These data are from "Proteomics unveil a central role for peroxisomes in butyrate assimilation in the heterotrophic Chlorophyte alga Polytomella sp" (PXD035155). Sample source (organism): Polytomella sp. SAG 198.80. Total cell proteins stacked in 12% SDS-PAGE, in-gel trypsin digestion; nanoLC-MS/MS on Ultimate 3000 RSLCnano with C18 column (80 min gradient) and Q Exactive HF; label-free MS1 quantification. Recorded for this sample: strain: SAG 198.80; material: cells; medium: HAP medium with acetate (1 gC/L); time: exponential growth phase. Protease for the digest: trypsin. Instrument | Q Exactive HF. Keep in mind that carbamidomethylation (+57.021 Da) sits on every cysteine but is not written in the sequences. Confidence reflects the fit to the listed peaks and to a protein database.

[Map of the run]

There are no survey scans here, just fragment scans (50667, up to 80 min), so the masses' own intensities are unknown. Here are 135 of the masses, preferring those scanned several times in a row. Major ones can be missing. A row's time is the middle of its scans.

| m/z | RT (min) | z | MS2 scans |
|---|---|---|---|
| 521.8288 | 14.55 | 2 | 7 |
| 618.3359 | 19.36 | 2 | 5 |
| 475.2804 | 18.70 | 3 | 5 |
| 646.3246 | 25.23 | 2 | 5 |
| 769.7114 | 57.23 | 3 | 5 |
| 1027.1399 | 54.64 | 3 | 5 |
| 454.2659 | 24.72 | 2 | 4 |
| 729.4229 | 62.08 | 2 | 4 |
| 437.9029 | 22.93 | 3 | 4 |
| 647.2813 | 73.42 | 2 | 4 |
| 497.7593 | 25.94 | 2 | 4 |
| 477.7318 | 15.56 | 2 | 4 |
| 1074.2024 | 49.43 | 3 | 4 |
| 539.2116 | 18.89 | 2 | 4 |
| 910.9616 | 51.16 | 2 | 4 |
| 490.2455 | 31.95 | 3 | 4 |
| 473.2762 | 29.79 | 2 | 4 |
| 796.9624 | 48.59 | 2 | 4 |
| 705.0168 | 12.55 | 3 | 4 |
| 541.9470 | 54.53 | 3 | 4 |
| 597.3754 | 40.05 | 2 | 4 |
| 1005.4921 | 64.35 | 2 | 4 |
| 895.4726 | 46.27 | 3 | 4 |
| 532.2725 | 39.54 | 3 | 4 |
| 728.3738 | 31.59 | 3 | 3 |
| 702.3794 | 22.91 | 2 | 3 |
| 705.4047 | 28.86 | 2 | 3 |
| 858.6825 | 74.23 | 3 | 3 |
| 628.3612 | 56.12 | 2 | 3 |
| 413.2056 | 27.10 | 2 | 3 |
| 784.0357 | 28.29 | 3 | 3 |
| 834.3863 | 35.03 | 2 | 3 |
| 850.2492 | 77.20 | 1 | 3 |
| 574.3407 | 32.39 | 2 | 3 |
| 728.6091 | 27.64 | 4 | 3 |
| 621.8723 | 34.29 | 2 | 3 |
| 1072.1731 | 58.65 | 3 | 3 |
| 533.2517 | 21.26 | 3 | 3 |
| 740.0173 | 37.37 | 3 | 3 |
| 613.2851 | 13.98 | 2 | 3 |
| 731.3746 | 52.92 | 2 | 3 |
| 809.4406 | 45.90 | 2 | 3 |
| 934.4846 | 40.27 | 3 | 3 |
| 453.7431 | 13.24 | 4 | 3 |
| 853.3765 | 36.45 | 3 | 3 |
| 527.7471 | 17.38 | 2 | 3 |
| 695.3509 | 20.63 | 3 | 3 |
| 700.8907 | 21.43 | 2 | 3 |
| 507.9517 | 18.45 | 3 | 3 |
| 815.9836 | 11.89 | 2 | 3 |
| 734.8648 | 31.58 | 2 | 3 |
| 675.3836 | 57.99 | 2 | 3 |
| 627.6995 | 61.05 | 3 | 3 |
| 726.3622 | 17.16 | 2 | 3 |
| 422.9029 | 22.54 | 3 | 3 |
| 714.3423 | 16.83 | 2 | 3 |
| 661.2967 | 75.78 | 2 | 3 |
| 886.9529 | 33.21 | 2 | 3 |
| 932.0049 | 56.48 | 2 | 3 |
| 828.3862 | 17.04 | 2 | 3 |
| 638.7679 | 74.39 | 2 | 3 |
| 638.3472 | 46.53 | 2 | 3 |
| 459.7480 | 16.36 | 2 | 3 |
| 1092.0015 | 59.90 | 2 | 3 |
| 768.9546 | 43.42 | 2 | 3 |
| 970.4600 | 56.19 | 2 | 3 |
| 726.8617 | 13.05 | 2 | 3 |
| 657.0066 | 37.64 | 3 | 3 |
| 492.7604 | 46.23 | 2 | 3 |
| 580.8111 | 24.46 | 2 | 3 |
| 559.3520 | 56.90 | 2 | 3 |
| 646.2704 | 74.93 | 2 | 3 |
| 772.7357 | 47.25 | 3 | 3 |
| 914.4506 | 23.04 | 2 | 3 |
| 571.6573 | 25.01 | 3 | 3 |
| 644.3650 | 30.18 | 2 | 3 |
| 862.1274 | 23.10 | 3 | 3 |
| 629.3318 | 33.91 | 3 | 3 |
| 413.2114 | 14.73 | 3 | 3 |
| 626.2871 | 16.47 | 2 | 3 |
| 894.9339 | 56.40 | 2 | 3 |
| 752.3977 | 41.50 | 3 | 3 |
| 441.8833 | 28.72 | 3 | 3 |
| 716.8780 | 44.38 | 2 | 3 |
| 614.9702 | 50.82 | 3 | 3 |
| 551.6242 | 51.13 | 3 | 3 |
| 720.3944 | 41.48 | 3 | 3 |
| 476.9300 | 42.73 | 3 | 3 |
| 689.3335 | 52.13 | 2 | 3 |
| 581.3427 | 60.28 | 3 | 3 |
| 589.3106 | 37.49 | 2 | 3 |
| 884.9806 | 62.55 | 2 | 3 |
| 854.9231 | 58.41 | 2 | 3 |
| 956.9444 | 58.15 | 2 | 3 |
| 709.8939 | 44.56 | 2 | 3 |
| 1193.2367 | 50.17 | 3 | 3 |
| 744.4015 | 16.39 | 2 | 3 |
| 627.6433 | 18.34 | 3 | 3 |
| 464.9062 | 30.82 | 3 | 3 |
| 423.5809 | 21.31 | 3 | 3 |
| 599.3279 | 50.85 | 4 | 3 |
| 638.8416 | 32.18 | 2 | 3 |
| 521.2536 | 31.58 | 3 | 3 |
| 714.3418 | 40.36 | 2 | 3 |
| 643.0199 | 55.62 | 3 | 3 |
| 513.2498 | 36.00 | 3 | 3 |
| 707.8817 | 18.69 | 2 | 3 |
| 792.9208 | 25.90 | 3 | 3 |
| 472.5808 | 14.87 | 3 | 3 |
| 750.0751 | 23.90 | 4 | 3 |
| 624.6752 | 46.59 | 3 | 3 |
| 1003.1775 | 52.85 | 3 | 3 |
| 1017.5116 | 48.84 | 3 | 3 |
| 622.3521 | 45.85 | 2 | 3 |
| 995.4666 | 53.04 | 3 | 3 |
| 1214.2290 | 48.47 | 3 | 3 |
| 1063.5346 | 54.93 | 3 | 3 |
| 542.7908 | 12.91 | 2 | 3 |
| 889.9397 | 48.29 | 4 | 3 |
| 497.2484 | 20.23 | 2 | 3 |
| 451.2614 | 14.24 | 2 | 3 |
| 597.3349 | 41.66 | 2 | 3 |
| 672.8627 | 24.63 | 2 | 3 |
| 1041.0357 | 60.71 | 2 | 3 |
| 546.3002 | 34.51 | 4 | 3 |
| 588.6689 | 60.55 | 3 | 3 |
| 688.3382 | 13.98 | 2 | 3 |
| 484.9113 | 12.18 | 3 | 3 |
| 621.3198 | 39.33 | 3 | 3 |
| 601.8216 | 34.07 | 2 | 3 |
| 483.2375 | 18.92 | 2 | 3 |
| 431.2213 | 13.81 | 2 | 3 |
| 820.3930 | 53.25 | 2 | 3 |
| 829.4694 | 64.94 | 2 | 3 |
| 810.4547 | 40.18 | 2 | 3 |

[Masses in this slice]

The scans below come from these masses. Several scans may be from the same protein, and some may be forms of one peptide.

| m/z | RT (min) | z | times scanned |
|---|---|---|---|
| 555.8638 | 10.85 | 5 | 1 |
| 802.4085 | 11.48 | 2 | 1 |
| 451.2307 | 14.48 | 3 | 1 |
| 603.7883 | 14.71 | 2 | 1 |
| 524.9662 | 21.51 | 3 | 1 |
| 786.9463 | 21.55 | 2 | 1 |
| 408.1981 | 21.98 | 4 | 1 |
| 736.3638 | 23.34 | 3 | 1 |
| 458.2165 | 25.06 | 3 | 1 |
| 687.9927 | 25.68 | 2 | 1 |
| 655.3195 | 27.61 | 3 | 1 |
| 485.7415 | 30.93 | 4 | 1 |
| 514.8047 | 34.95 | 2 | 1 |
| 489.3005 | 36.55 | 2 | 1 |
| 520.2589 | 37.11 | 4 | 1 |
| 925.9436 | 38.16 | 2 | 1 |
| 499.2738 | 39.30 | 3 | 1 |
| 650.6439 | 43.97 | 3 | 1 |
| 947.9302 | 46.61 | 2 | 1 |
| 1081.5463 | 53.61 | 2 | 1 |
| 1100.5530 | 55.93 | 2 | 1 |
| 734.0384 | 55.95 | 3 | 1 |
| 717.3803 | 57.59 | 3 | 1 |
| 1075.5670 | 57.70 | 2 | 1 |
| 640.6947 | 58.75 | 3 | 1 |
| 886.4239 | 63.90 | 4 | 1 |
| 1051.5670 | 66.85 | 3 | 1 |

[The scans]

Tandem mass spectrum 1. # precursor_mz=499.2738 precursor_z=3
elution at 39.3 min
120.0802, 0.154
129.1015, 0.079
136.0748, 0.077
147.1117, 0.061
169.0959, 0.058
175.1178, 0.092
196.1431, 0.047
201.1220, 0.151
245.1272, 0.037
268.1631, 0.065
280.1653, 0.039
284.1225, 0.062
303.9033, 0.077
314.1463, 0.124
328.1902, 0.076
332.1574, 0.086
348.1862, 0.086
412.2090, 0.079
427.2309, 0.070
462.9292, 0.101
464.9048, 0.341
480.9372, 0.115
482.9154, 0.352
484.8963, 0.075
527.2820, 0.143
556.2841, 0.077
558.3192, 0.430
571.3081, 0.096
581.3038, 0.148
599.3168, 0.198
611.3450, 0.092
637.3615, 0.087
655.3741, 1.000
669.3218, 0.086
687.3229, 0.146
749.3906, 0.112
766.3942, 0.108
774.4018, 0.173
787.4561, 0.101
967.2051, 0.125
Peaks accounted for: nothing assigned
Proposed sequence: unknown

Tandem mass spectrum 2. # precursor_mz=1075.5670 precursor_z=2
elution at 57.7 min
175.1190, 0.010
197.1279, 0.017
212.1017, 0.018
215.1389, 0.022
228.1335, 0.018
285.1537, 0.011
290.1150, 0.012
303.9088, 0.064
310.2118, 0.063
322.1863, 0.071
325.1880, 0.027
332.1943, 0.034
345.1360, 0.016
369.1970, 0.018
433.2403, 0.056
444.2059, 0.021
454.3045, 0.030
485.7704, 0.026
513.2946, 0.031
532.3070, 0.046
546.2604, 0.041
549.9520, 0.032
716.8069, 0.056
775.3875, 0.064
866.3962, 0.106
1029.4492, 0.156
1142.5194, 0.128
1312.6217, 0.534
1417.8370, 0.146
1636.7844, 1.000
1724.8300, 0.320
Peaks accounted for: y1 at 175.1190, b2-H2O at 197.1279, int. PN at 212.1017, b2 at 215.1389, int. NI at 228.1335, int. NIG at 285.1537, b3-H2O at 310.2118, y2 at 322.1863, int. PNI at 325.1880, y8 at 866.3962, y9 at 1029.4492, y10 at 1142.5194, y12 at 1312.6217, y15 at 1636.7844
Proposed sequence: ITLVSPNIGLIYSGMGPDFR - 0.90
Source protein: Proteasome subunit alpha type (PPAR00522_LOCUS8797, A0A7S0UYQ3, Polytomella parva)

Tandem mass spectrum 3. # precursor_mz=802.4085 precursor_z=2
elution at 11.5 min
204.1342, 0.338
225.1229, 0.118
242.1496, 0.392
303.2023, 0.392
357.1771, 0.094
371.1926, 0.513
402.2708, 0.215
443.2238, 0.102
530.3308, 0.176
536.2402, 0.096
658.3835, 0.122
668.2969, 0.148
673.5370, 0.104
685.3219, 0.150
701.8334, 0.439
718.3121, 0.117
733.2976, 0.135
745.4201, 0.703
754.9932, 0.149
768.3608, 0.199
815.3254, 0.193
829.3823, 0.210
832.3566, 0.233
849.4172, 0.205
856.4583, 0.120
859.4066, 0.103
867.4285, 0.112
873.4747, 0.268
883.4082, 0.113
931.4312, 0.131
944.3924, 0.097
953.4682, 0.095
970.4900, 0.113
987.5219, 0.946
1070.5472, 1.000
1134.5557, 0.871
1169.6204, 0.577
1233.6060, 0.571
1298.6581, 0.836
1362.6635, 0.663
Peaks accounted for: y2 at 204.1342, b2-NH3 at 225.1229, b2 at 242.1496, y3 at 303.2023, int. QEV at 357.1771, b3 at 371.1926, y4 at 402.2708, int. SQQV at 443.2238, y5 at 530.3308, y6 at 658.3835, y7 at 745.4201, y8-NH3 at 856.4583, y8 at 873.4747, y9-NH3 at 970.4900, y9 at 987.5219, y10 at 1134.5557, y11-CH4SO at 1169.6204, y12 at 1362.6635
Proposed sequence: LQEVM[Oxidation]NQSQQVVGK - 0.99
Source protein: Thioredoxin domain-containing protein (PPAR00522_LOCUS1046, A0A7S0UJQ5, Polytomella parva)

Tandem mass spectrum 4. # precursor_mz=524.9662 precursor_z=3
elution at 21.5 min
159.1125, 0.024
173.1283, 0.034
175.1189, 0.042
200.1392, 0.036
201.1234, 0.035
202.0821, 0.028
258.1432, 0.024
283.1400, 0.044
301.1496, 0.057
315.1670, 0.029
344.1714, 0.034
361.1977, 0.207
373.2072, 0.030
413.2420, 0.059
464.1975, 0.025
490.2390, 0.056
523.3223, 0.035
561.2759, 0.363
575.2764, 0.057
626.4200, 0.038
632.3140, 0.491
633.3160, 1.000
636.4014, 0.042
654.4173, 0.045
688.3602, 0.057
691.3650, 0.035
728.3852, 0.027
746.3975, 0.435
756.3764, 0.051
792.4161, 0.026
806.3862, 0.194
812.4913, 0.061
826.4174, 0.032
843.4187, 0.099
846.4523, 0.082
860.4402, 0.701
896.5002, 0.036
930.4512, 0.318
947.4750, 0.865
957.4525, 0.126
Peaks accounted for: y2-NH3 at 258.1432, b5-H2O at 523.3223, a6 at 626.4200, b6-H2O at 636.4014, b6 at 654.4173, y6 at 691.3650, y7 at 806.3862
Proposed sequence: KLPTTLIDESTVQK - 0.60
Source protein: Proteasome subunit alpha type (PPAR00522_LOCUS8797, A0A7S0UYQ3, Polytomella parva), if the peptide is right

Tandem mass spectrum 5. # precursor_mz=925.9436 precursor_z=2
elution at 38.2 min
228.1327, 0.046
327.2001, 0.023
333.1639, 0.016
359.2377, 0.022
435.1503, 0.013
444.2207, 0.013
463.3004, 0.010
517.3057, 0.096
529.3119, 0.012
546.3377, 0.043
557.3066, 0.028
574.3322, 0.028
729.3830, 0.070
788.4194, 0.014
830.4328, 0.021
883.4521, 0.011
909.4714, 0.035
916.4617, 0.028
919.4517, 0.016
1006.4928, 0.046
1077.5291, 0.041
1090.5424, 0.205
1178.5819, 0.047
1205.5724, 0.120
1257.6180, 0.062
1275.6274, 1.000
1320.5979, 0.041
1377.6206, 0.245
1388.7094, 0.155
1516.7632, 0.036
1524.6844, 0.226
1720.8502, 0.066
Peaks accounted for: b2 at 228.1327, b3 at 327.2001, y3 at 359.2377, int. FGDD at 435.1503, y5 at 517.3057, y7 at 729.3830, y8 at 830.4328, y9-H2O at 909.4714, y10 at 1090.5424, y11 at 1205.5724, y12 at 1320.5979, y13 at 1377.6206, y14 at 1524.6844
Proposed sequence: LNVFGDDYPTPDGTAIR - 0.99
Source protein: UDP-glucose 4-epimerase (PPAR00522_LOCUS15270, A0A7S0YIF0, Polytomella parva)

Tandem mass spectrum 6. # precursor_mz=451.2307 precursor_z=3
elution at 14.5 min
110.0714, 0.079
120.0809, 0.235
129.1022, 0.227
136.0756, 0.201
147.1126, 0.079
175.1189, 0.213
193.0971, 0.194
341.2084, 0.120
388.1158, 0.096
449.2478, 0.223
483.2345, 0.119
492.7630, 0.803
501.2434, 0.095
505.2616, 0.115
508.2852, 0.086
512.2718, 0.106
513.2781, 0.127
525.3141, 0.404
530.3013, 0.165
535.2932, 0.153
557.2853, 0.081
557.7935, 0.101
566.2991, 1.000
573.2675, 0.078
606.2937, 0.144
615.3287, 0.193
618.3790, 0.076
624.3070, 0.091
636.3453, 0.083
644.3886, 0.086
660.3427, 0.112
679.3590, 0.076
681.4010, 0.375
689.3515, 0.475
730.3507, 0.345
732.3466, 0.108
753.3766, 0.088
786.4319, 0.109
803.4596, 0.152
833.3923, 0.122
Peaks accounted for: imm(F) at 120.0809, imm(Y) at 136.0756, y1 at 175.1189, a2 at 193.0971, y6^2+ at 341.2084, y8^2+ at 449.2478, y9^2+ at 492.7630, y5-NH3 at 508.2852, y5 at 525.3141, y10^2+ at 566.2991
Proposed sequence: GYFSSERPPVGR - 0.98
Source protein: Protein arginine methyltransferase NDUFAF7 (PPAR00522_LOCUS4980, A0A7S0Y9Z6, Polytomella parva)

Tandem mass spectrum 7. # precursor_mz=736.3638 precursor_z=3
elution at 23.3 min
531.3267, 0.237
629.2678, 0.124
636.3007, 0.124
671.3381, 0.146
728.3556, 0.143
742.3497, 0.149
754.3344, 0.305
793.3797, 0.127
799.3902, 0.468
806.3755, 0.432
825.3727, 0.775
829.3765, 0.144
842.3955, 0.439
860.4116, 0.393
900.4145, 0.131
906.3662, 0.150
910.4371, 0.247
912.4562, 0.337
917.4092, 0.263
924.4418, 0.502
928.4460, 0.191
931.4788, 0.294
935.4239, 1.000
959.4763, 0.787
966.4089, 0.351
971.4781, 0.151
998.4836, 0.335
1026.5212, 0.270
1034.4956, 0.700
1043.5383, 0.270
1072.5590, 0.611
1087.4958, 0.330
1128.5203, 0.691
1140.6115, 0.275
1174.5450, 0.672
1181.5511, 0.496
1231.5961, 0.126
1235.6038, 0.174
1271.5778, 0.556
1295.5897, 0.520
Peaks accounted for: y4 at 531.3267, b7 at 671.3381, b8 at 799.3902, y6 at 806.3755, y7-H2O at 917.4092, y7 at 935.4239, b10 at 1026.5212, y8 at 1034.4956, y9 at 1181.5511, y10 at 1295.5897
Proposed sequence: LAGDKADQINFVECDIRDK - 0.90
Source protein: UDP-glucose 4-epimerase (PPAR00522_LOCUS15270, A0A7S0YIF0, Polytomella parva)

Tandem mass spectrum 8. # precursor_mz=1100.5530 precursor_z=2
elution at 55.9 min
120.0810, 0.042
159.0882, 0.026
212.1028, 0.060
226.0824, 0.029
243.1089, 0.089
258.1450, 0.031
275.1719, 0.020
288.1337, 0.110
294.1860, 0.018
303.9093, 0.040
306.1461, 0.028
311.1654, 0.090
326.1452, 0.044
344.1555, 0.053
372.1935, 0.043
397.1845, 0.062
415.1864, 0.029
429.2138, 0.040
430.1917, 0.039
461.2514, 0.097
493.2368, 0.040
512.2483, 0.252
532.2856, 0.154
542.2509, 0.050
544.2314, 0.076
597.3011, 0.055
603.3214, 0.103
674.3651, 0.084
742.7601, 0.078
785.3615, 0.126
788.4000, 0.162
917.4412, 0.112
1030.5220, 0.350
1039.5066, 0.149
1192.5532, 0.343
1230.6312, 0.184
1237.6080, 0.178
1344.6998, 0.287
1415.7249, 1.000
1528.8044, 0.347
Peaks accounted for: b2-NH3 at 226.0824, b2 at 243.1089, y2-NH3 at 258.1450, y2 at 275.1719, b3-H2O at 326.1452, b3 at 344.1555, b4-H2O at 397.1845, b4 at 415.1864, int. QTAE at 430.1917, y3 at 461.2514, y4 at 532.2856, b5 at 544.2314, y5 at 603.3214, y6 at 674.3651, y7 at 788.4000, y8 at 917.4412, y9 at 1030.5220, y11 at 1230.6312, y12 at 1344.6998, y13 at 1415.7249, y14 at 1528.8044
Proposed sequence: NQTAEQIANSLLENAAAWQK - 0.99
Source protein: Thioredoxin domain-containing protein (PPAR00522_LOCUS1046, A0A7S0UJQ5, Polytomella parva)

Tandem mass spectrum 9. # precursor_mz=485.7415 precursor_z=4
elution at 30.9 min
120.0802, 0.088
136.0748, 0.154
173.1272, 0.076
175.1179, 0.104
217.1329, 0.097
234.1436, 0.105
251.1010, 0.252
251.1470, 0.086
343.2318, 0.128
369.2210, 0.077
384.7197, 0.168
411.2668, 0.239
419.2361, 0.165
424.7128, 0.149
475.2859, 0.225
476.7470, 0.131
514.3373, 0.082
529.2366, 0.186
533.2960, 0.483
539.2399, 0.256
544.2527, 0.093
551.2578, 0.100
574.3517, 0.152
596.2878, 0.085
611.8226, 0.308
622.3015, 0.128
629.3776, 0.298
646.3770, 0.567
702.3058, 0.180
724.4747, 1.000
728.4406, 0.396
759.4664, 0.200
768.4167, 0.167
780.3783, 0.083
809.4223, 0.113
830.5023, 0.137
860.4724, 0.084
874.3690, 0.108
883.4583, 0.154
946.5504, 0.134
Peaks accounted for: imm(Y) at 136.0748, y2 at 234.1436, a2 at 251.1010, y8^2+ at 384.7197, y5 at 475.2859, b4 at 529.2366, y6 at 574.3517, b7 at 874.3690
Proposed sequence: DYIHVMDLANGHVAAVSK - 0.90
Source protein: UDP-glucose 4-epimerase (PPAR00522_LOCUS15270, A0A7S0YIF0, Polytomella parva)

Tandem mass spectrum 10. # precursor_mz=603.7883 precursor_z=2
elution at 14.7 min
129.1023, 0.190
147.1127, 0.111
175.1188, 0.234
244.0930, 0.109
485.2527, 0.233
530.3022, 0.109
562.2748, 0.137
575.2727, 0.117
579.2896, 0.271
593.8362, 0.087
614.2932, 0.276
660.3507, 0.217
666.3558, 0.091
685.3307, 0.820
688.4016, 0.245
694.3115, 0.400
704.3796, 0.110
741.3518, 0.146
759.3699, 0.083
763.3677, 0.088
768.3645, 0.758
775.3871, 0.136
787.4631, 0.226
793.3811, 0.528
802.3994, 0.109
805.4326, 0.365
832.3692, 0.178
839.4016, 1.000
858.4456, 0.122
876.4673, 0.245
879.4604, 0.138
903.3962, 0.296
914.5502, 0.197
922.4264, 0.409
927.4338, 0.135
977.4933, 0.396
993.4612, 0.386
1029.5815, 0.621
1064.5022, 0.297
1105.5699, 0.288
Peaks accounted for: y1 at 175.1188, y4 at 579.2896, y5 at 694.3115, y6 at 793.3811, y7 at 922.4264, y8 at 993.4612, y9 at 1064.5022
Proposed sequence: AAAAEVDEFQR - 0.99
Source protein: Dihydrolipoyl dehydrogenase (PPAR00522_LOCUS17968, A0A7S0VC90, Polytomella parva)

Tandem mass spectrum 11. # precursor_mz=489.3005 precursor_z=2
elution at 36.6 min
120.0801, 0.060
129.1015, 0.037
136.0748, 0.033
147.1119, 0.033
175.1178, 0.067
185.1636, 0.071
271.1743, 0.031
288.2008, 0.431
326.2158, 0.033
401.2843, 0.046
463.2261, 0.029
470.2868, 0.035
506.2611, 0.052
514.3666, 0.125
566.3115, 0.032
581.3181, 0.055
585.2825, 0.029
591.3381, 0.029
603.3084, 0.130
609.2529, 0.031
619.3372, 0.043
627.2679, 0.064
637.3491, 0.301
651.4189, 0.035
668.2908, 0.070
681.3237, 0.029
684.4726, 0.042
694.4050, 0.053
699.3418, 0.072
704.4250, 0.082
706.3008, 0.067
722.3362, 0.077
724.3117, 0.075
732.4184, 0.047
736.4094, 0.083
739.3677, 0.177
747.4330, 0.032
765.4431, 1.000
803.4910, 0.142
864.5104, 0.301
Peaks accounted for: imm(F) at 120.0801, y1-H2O at 129.1015, y1 at 147.1119, a2 at 185.1636, y5 at 581.3181, y6 at 694.4050, y7-H2O at 747.4330, y7 at 765.4431, y8 at 864.5104
Proposed sequence: LVALFSLSK - 0.85
Source protein: Cytoplasmic dynein 2 heavy chain 1 (PPAR00522_LOCUS20246, A0A7S0VQ80, Polytomella parva)

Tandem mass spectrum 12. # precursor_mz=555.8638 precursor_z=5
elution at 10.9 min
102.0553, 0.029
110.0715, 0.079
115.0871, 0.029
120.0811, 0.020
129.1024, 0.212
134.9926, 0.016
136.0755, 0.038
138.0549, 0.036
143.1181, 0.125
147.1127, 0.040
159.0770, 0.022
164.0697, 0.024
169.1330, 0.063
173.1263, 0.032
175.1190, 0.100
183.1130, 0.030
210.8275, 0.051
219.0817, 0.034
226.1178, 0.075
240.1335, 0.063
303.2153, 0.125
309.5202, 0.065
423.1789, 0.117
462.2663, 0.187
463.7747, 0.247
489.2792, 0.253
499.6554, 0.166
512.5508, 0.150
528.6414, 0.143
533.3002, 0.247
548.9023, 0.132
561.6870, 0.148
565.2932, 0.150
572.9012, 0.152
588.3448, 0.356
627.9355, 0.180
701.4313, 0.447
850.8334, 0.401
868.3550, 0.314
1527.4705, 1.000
Peaks accounted for: imm(E) at 102.0553, imm(H) at 110.0715, a2 at 143.1181, y1 at 175.1190, y2 at 303.2153, y8^3+ at 309.5202, y8^2+ at 463.7747, y4 at 489.2792, b14^3+ at 512.5508, y5 at 588.3448, y6 at 701.4313, b16^2+ at 868.3550
Proposed sequence: GIDSKDEDHTHANDAENPQLVGEKR - 0.90
Source protein: Radical SAM core domain-containing protein (PPAR00522_LOCUS16365, A0A7S0YQS9, Polytomella parva)

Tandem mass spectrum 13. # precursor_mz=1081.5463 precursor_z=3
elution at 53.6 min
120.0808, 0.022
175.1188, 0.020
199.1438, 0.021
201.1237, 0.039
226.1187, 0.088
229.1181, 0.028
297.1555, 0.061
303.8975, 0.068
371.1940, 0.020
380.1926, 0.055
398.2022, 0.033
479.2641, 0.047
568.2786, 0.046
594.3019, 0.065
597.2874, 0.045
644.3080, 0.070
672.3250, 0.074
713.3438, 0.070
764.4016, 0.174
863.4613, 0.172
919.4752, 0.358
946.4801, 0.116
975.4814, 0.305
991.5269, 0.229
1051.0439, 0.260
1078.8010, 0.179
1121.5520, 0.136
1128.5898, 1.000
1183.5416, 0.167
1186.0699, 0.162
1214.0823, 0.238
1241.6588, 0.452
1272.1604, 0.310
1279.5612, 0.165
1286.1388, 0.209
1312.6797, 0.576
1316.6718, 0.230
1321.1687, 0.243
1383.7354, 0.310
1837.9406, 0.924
Peaks accounted for: imm(F) at 120.0808, y1 at 175.1188, a2 at 201.1237, int. PQ at 226.1187, b2 at 229.1181, int. PQA at 297.1555, int. PQAT at 398.2022, y5 at 594.3019, int. PDLEAA at 597.2874, b6 at 672.3250, y7 at 764.4016, y8 at 863.4613, y17^2+ at 919.4752, y9 at 991.5269, y21^2+ at 1121.5520, y10 at 1128.5898, y22^2+ at 1186.0699, y11 at 1241.6588, y24^2+ at 1286.1388, y12 at 1312.6797, y13 at 1383.7354, y17 at 1837.9406
Proposed sequence: DLFPQATVESTTN[Deamidated]PDLEAAIHQVAVAQGYR - 0.90
Source protein: Cytoplasmic dynein 2 heavy chain 1 (PPAR00522_LOCUS20246, A0A7S0VQ80, Polytomella parva)

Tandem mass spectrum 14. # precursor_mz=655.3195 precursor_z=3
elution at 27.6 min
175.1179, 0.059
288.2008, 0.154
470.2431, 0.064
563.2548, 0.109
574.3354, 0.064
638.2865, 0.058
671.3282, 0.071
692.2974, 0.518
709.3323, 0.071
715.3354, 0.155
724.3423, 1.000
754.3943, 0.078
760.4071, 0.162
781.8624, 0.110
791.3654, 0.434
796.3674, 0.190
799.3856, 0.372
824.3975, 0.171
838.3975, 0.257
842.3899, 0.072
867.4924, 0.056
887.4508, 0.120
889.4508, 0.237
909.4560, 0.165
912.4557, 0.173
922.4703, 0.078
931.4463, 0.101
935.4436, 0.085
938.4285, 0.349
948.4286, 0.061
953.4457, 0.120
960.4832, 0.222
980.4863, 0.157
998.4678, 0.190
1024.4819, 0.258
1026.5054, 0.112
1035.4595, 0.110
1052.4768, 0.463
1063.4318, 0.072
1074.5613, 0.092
Relative to scan 7, this peptide measures about 243.13 Da lighter. Recurring here: that scan's b7, b8 and b10. Shifted by that mass: scan 7's y4 to 288.2008 (y2 here), y6 to 563.2548 (y4 here), y7 to 692.2974 (y5 here), y8 to 791.3654 (y6 here), y9 to 938.4285 (y7 here).
Peaks accounted for: y1 at 175.1179, y2 at 288.2008, y4 at 563.2548, b7 at 671.3282, y5 at 692.2974, y6 at 791.3654, b8 at 799.3856, y7 at 938.4285, b10 at 1026.5054, y8-NH3 at 1035.4595, y8 at 1052.4768
Proposed sequence: LAGDKADQINFVECDIR - 0.99
Source protein: UDP-glucose 4-epimerase (PPAR00522_LOCUS15270, A0A7S0YIF0, Polytomella parva)

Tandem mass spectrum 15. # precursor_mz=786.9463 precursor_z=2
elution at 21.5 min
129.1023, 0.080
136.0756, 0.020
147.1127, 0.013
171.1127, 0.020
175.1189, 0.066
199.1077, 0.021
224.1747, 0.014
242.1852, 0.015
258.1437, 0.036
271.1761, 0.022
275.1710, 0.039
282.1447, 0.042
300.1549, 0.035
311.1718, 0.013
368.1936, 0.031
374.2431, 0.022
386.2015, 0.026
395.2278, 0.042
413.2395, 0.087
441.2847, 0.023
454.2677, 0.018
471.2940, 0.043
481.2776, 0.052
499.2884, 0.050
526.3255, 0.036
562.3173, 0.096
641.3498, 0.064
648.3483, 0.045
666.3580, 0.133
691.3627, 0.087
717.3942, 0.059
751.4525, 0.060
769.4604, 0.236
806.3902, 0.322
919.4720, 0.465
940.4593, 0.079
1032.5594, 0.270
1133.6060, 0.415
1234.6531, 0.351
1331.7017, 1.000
Peaks accounted for: y1-H2O at 129.1023, y1 at 147.1127, int. PT-CO at 171.1127, int. PT at 199.1077, b2-H2O at 224.1747, b2 at 242.1852, y2-NH3 at 258.1437, y2 at 275.1710, int. PTT-H2O at 282.1447, int. PTT at 300.1549, y3 at 374.2431, int. LPTT at 413.2395, int. PTTLI at 526.3255, y5 at 562.3173, b12-NH3^2+ at 641.3498, y12^2+ at 666.3580, y6 at 691.3627, y7 at 806.3902, y8 at 919.4720, y9 at 1032.5594, y10 at 1133.6060, y11 at 1234.6531, y12 at 1331.7017
Proposed sequence: KLPTTLIDESTVQK - 0.99
Source protein: Proteasome subunit alpha type (PPAR00522_LOCUS8797, A0A7S0UYQ3, Polytomella parva)

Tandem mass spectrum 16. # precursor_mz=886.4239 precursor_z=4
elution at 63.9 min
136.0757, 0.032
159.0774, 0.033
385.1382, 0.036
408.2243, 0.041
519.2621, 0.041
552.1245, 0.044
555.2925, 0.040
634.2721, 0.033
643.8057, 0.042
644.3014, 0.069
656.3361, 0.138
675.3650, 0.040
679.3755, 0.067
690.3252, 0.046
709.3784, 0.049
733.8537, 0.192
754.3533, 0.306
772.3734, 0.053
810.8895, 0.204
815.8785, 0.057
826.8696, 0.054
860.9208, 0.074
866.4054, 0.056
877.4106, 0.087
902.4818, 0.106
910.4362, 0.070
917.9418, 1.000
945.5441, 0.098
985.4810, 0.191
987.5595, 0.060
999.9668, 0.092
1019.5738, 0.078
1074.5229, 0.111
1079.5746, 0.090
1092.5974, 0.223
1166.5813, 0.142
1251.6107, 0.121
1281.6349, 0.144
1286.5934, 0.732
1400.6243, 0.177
Peaks accounted for: imm(Y) at 136.0757, b2 at 159.0774, int. PDGD at 385.1382, y3 at 408.2243, y4 at 555.2925, y11^2+ at 643.8057, y5 at 656.3361, b16^2+ at 877.4106, y7 at 902.4818, y9 at 1074.5229, y11 at 1286.5934, y12 at 1400.6243
Proposed sequence: TGESADDYLVDHSIIHYLINPDGDFVTFFNK - 0.90
Source protein: Thioredoxin domain-containing protein (PPAR00522_LOCUS1046, A0A7S0UJQ5, Polytomella parva)

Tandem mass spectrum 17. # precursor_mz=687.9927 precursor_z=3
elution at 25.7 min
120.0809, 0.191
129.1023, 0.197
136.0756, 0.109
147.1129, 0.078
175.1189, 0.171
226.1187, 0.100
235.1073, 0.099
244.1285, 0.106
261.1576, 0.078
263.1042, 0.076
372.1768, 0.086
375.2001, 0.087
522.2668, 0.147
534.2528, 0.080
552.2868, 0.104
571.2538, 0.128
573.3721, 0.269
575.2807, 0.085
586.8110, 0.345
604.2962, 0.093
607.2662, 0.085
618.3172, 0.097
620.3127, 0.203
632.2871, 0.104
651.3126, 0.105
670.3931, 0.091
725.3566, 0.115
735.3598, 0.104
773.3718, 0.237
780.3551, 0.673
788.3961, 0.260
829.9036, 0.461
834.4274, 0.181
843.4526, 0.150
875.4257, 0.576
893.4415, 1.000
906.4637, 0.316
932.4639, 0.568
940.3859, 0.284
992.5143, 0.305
Peaks accounted for: nothing assigned
Proposed sequence: no reliable match

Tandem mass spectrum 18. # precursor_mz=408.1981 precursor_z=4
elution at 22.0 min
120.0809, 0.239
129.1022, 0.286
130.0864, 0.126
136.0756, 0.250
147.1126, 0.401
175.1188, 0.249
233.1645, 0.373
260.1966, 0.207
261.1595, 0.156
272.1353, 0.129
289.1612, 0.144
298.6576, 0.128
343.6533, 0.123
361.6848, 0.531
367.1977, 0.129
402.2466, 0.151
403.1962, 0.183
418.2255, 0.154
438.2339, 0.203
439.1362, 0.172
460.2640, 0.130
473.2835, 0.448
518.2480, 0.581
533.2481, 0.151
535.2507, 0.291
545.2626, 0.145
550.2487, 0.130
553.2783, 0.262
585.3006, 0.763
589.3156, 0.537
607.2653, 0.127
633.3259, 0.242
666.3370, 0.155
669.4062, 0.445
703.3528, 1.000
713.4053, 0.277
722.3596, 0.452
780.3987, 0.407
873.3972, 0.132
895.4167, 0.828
Peaks accounted for: imm(F) at 120.0809, y1-H2O at 129.1022, y1-NH3 at 130.0864, imm(Y) at 136.0756, y1 at 147.1126, y6^2+ at 361.6848, y3 at 367.1977, b3-H2O at 403.1962, y7^2+ at 418.2255, y4 at 438.2339, y5 at 585.3006, y6 at 722.3596
Proposed sequence: EKYDCVIHFAGYK - 0.99
Source protein: UDP-glucose 4-epimerase (PPAR00522_LOCUS15270, A0A7S0YIF0, Polytomella parva)

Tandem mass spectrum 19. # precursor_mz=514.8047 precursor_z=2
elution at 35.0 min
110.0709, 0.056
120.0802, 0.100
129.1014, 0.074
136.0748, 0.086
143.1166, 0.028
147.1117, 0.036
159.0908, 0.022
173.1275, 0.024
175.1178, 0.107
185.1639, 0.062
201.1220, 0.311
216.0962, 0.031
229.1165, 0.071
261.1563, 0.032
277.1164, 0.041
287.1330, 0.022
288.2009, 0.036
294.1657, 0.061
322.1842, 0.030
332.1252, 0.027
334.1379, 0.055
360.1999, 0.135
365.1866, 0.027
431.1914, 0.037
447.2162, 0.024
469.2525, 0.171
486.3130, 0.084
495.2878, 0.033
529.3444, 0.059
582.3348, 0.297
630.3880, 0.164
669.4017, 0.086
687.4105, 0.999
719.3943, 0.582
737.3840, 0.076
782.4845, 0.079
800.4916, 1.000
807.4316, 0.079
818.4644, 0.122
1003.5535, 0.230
Peaks accounted for: y1 at 175.1178, a2 at 201.1220, b2 at 229.1165, int. GTQ at 287.1330, y2 at 288.2009, y4 at 529.3444, y5 at 630.3880, y6-H2O at 669.4017, y6 at 687.4105, y7-H2O at 782.4845, y7 at 800.4916
Proposed sequence: DILGTQLIR - 0.99
Source protein: Cilia- and flagella-associated protein 58 central coiled coil domain-containing protein (PPAR00522_LOCUS21210, A0A7S0VMT8, Polytomella parva)

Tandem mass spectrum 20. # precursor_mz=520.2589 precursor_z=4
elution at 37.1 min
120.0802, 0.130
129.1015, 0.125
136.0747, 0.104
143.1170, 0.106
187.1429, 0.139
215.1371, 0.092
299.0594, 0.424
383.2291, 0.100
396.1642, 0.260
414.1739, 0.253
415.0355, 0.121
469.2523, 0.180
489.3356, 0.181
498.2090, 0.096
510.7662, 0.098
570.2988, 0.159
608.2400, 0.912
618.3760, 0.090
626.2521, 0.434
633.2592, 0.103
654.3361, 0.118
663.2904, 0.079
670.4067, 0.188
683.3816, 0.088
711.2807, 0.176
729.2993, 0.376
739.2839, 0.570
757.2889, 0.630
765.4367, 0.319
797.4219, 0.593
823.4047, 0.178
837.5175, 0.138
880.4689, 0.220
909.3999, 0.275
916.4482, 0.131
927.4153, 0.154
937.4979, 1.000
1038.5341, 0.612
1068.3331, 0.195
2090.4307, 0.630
Peaks accounted for: imm(F) at 120.0802, y1-H2O at 129.1015, int. LT-CO at 187.1429, int. LT at 215.1371, y6^2+ at 383.2291, b3-H2O at 396.1642, b3 at 414.1739, y8^2+ at 469.2523, y4 at 489.3356, y9-H2O^2+ at 510.7662, b5-H2O at 608.2400, y5 at 618.3760, b5 at 626.2521, a6 at 729.2993, b6-H2O at 739.2839, b6 at 757.2889, y6 at 765.4367, y7 at 880.4689, b8-H2O at 909.3999, b8 at 927.4153, y8 at 937.4979, y9 at 1038.5341
Proposed sequence: EFHPDMIGLTGDFETIKK - 0.99
Source protein: Thioredoxin domain-containing protein (PPAR00522_LOCUS1046, A0A7S0UJQ5, Polytomella parva)

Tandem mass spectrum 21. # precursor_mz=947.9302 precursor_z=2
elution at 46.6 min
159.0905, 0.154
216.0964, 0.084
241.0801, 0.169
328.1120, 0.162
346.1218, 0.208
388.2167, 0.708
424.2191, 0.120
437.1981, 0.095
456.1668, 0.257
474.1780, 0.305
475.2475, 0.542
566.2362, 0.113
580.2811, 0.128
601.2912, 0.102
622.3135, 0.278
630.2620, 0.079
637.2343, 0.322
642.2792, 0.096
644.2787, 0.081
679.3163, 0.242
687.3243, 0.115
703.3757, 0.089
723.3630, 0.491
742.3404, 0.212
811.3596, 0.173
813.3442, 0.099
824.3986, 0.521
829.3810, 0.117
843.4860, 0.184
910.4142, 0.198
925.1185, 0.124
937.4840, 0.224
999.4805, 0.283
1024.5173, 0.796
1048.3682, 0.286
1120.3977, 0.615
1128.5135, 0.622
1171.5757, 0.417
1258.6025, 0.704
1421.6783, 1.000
Peaks accounted for: int. SQ at 216.0964, b2-H2O at 241.0801, b3-H2O at 328.1120, b3 at 346.1218, y4 at 388.2167, int. TTFS at 437.1981, b4-H2O at 456.1668, b4 at 474.1780, y5 at 475.2475, y6 at 622.3135, b5 at 637.2343, y7 at 723.3630, y8 at 824.3986, y9 at 937.4840, y10 at 1024.5173, y11 at 1171.5757, y12 at 1258.6025, y13 at 1421.6783
Proposed sequence: [Acetyl]-SESQYSFSLTTFSPSGK - 0.99
Source protein: Proteasome subunit alpha type (PPAR00522_LOCUS8797, A0A7S0UYQ3, Polytomella parva)

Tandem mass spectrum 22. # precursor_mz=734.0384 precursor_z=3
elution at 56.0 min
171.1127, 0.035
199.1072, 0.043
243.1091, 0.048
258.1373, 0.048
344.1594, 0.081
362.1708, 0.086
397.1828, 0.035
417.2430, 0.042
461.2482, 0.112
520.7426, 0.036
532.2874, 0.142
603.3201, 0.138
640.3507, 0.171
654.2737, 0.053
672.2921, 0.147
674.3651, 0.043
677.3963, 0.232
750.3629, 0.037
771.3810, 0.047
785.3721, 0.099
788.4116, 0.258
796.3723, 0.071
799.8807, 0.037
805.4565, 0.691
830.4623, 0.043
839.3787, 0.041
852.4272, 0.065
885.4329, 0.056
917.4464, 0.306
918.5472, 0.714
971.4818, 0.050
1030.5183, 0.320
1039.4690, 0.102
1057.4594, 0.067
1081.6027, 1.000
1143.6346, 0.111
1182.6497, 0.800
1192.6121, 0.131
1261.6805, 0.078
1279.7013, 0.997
The same neutral mass as scan 8, at another charge and at about the same time. Shared peaks include scan 8's b3, y3, y4, y5, y6, y7, y8 and y9.
Peaks accounted for: b2 at 243.1091, y4-NH3^2+ at 258.1373, b3 at 344.1594, b4-H2O at 397.1828, y3 at 461.2482, y4 at 532.2874, y5 at 603.3201, b6-H2O at 654.2737, b6 at 672.2921, y6 at 674.3651, y7-NH3 at 771.3810, b7 at 785.3721, y7 at 788.4116, b8-NH3 at 839.3787, y8 at 917.4464, y9 at 1030.5183, b10-H2O at 1039.4690, y10 at 1143.6346
Proposed sequence: NQTAEQIANSLLENAAAWQK - 0.99
Source protein: Thioredoxin domain-containing protein (PPAR00522_LOCUS1046, A0A7S0UJQ5, Polytomella parva)
Likely co-fragmented peptide: SVPTYIQFILER/2 at m/z 733.41, with y3 at 417.2430, y5 at 677.3963, y6 at 805.4565, y8 at 1081.6027, y9 at 1182.6497, y10 at 1279.7013

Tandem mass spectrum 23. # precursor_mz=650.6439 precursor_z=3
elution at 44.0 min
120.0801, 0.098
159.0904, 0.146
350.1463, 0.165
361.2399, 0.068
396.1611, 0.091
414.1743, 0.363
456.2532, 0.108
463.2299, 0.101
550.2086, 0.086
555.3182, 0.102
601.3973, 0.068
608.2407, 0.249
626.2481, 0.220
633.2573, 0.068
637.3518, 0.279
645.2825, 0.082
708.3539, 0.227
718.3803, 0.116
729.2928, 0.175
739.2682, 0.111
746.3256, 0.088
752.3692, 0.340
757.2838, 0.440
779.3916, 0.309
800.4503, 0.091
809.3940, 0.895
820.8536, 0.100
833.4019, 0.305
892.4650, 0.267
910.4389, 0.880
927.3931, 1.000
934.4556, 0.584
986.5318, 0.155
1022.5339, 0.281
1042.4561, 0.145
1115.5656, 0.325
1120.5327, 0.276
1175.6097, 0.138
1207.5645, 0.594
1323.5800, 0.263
Relative to scan 20, this peptide measures about 128.10 Da lighter. Shared peaks include that scan's b3, b5 and b6. Moved by the same mass: scan 20's y4 to 361.2399 (y3 here), y6 to 637.3518 (y5 here), y7 to 752.3692 (y6 here), y8 to 809.3940 (y7 here), y9 to 910.4389 (y8 here).
Peaks accounted for: imm(F) at 120.0801, y3 at 361.2399, b3-H2O at 396.1611, b3 at 414.1743, b5-H2O at 608.2407, b5 at 626.2481, y5 at 637.3518, a6 at 729.2928, b6-H2O at 739.2682, y6 at 752.3692, b6 at 757.2838, y7 at 809.3940, y8 at 910.4389, b8 at 927.3931, y11-H2O at 1175.6097
Proposed sequence: EFHPDMIGLTGDFETIK - 0.99
Source protein: Thioredoxin domain-containing protein (PPAR00522_LOCUS1046, A0A7S0UJQ5, Polytomella parva)
Likely co-fragmented peptide: ATVTAWDSWTDYVTAHK/3 at m/z 651.31, with y4 at 456.2532, y5 at 555.3182, y6 at 718.3803, y7 at 833.4019, y8 at 934.4556, y9 at 1120.5327, y10 at 1207.5645

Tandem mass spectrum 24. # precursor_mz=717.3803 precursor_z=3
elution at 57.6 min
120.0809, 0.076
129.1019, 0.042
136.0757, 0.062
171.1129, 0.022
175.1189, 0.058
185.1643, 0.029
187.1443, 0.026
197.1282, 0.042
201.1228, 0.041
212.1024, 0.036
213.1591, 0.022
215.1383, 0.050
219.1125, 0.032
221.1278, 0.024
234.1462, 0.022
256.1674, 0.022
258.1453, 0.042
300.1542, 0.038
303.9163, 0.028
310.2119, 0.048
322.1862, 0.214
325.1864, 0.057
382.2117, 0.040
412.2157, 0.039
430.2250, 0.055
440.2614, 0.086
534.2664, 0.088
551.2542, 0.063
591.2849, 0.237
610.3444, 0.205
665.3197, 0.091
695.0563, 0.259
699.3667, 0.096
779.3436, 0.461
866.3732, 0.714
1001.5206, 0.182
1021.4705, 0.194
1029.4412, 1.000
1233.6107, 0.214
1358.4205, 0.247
The same neutral mass as scan 2, at another charge and at about the same time. The peaks in common include scan 2's b2, y1, y2 and y9.
Peaks accounted for: imm(F) at 120.0809, imm(Y) at 136.0757, int. IG at 171.1129, y1 at 175.1189, int. LV-CO at 185.1643, a2 at 187.1443, b2-H2O at 197.1282, int. PN at 212.1024, int. LV at 213.1591, b2 at 215.1383, y3^2+ at 219.1125, b3-H2O at 310.2119, y2 at 322.1862, int. PNI at 325.1864, int. SPNI at 412.2157, y4 at 534.2664, y5 at 591.2849, y7 at 779.3436, y8 at 866.3732, y9 at 1029.4412
Proposed sequence: ITLVSPNIGLIYSGMGPDFR - 0.90
Source protein: Proteasome subunit alpha type (PPAR00522_LOCUS8797, A0A7S0UYQ3, Polytomella parva)

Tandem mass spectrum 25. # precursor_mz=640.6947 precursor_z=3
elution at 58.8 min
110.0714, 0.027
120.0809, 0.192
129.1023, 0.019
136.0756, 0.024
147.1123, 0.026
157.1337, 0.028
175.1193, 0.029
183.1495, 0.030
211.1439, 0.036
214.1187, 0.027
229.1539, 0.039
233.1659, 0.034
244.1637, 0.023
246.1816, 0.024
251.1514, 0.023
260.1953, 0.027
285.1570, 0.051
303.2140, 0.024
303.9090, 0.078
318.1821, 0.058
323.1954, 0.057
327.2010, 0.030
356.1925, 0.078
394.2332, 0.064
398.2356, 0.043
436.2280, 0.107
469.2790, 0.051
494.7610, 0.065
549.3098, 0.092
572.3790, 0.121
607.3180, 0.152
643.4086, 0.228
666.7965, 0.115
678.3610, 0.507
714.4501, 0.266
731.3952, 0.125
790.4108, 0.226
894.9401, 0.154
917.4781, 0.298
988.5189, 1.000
Peaks accounted for: imm(H) at 110.0714, imm(F) at 120.0809, y1-H2O at 129.1023, y1 at 147.1123, int. AAA at 214.1187, y2-NH3 at 229.1539, y2 at 246.1816, int. AAAA at 285.1570, int. AAAL at 327.2010, b11^2+ at 494.7610, y6 at 572.3790, b6 at 607.3180, y7 at 643.4086, b7 at 678.3610, y8 at 714.4501, b10 at 917.4781, b11 at 988.5189
Proposed sequence: AADLVHAPAAAFAAAAAALVK - 0.90
Source protein: Dihydrolipoyl dehydrogenase (PPAR00522_LOCUS17968, A0A7S0VC90, Polytomella parva)

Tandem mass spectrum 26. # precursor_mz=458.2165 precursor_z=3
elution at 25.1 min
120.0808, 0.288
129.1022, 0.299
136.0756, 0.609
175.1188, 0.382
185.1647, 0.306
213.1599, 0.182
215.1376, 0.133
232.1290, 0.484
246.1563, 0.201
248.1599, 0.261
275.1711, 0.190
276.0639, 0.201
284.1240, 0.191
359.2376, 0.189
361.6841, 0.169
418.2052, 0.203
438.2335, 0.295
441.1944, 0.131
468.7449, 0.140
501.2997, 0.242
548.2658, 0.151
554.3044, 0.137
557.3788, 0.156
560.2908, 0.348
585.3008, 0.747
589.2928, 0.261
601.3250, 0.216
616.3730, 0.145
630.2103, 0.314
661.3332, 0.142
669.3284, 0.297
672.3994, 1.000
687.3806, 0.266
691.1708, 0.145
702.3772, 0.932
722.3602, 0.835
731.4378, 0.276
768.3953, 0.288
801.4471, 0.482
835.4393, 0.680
Against scan 18, this peptide measures about 257.14 Da lighter. Recurring here: scan 18's y4, y5, y6 and y6^2+.
Peaks accounted for: imm(F) at 120.0808, y1-H2O at 129.1022, imm(Y) at 136.0756, y6^2+ at 361.6841, y4 at 438.2335, y5 at 585.3008, y6 at 722.3602, y7 at 835.4393
Proposed sequence: YDCVIHFAGYK - 0.90
Source protein: UDP-glucose 4-epimerase (PPAR00522_LOCUS15270, A0A7S0YIF0, Polytomella parva)

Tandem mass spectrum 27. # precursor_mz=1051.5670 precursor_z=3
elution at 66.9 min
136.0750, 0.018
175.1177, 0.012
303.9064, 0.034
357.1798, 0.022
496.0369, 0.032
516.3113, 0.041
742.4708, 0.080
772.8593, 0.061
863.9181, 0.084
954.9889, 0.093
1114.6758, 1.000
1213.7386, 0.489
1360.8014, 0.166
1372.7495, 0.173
Peaks accounted for: imm(Y) at 136.0750, y1 at 175.1177, b4 at 357.1798, y4 at 516.3113, y6 at 742.4708, y10 at 1114.6758, y11 at 1213.7386, y12 at 1360.8014
Proposed sequence: AVGESVEKPLEYYVNNFVGTTILLEVLR - 0.90
Source protein: UDP-glucose 4-epimerase (PPAR00522_LOCUS15270, A0A7S0YIF0, Polytomella parva)

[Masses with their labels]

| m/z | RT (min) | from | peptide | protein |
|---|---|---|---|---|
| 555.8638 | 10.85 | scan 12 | GIDSKDEDHTHANDAENPQLVGEKR | Radical SAM core domain-containing protein (A0A7S0YQS9) |
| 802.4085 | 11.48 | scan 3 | LQEVM[Oxidation]NQSQQVVGK | Thioredoxin domain-containing protein (A0A7S0UJQ5) |
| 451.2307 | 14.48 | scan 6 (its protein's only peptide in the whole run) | GYFSSERPPVGR | Protein arginine methyltransferase NDUFAF7 (A0A7S0Y9Z6) (rests on one peptide) |
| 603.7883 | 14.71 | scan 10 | AAAAEVDEFQR | Dihydrolipoyl dehydrogenase (A0A7S0VC90) |
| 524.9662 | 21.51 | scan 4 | KLPTTLIDESTVQK (uncertain) | Proteasome subunit alpha type (A0A7S0UYQ3), if the peptide is right |
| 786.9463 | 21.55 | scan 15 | KLPTTLIDESTVQK | Proteasome subunit alpha type (A0A7S0UYQ3) |
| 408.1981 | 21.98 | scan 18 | EKYDCVIHFAGYK | UDP-glucose 4-epimerase (A0A7S0YIF0) |
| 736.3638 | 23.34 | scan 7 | LAGDKADQINFVECDIRDK | UDP-glucose 4-epimerase (A0A7S0YIF0) |
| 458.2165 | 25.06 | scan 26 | YDCVIHFAGYK | UDP-glucose 4-epimerase (A0A7S0YIF0) |
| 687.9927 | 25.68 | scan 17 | unlabelled | - |
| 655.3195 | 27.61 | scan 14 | LAGDKADQINFVECDIR | UDP-glucose 4-epimerase (A0A7S0YIF0) |
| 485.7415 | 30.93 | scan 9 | DYIHVMDLANGHVAAVSK | UDP-glucose 4-epimerase (A0A7S0YIF0) |
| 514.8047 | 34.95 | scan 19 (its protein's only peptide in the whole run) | DILGTQLIR | Cilia- and flagella-associated protein 58 central coiled coil domain-containing protein (A0A7S0VMT8) (rests on one peptide) |
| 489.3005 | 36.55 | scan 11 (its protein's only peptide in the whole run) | LVALFSLSK | Cytoplasmic dynein 2 heavy chain 1 (A0A7S0VQ80) (rests on one peptide) |
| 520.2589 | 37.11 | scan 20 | EFHPDMIGLTGDFETIKK | Thioredoxin domain-containing protein (A0A7S0UJQ5) |
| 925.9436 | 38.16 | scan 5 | LNVFGDDYPTPDGTAIR | UDP-glucose 4-epimerase (A0A7S0YIF0) |
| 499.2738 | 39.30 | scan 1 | unlabelled | - |
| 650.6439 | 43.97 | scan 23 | EFHPDMIGLTGDFETIK | Thioredoxin domain-containing protein (A0A7S0UJQ5) |
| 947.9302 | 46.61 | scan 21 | [Acetyl]-SESQYSFSLTTFSPSGK | Proteasome subunit alpha type (A0A7S0UYQ3) |
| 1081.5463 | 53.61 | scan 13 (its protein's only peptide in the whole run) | DLFPQATVESTTN[Deamidated]PDLEAAIHQVAVAQGYR | Cytoplasmic dynein 2 heavy chain 1 (A0A7S0VQ80) (rests on one peptide) |
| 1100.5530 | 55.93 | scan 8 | NQTAEQIANSLLENAAAWQK | Thioredoxin domain-containing protein (A0A7S0UJQ5) |
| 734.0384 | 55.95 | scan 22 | NQTAEQIANSLLENAAAWQK | Thioredoxin domain-containing protein (A0A7S0UJQ5) |
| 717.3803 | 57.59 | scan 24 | ITLVSPNIGLIYSGMGPDFR | Proteasome subunit alpha type (A0A7S0UYQ3) |
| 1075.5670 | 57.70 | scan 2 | ITLVSPNIGLIYSGMGPDFR | Proteasome subunit alpha type (A0A7S0UYQ3) |
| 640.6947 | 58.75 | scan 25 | AADLVHAPAAAFAAAAAALVK | Dihydrolipoyl dehydrogenase (A0A7S0VC90) |
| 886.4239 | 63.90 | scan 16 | TGESADDYLVDHSIIHYLINPDGDFVTFFNK | Thioredoxin domain-containing protein (A0A7S0UJQ5) |
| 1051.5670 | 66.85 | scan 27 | AVGESVEKPLEYYVNNFVGTTILLEVLR | UDP-glucose 4-epimerase (A0A7S0YIF0) |

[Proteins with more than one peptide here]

- Scans 2, 15, 21 and 24: 3 peptides of Proteasome subunit alpha type (PPAR00522_LOCUS8797, A0A7S0UYQ3, Polytomella parva). These scans cover residues 2-18 and 51-84 of its 235 residues. Scan 4 may belong here too.
- Scans 3, 8, 16, 20, 22 and 23: 5 peptides of Thioredoxin domain-containing protein (PPAR00522_LOCUS1046, A0A7S0UJQ5, Polytomella parva). These scans cover residues 85-98, 183-200 and 212-262 of its 278 residues.
- Scans 5, 7, 9, 14, 18, 26 and 27: 7 peptides of UDP-glucose 4-epimerase (PPAR00522_LOCUS15270, A0A7S0YIF0, Polytomella parva). These scans cover residues 53-71, 81-121 and 223-257 of its 359 residues.
- Scans 10 and 25: 2 peptides of Dihydrolipoyl dehydrogenase (PPAR00522_LOCUS17968, A0A7S0VC90, Polytomella parva). These scans cover residues 622-642 and 708-718 of its 730 residues.
- Scans 11 and 13: 2 peptides of Cytoplasmic dynein 2 heavy chain 1 (PPAR00522_LOCUS20246, A0A7S0VQ80, Polytomella parva). These scans cover residues 108-116 and 220-249 of its 1702 residues.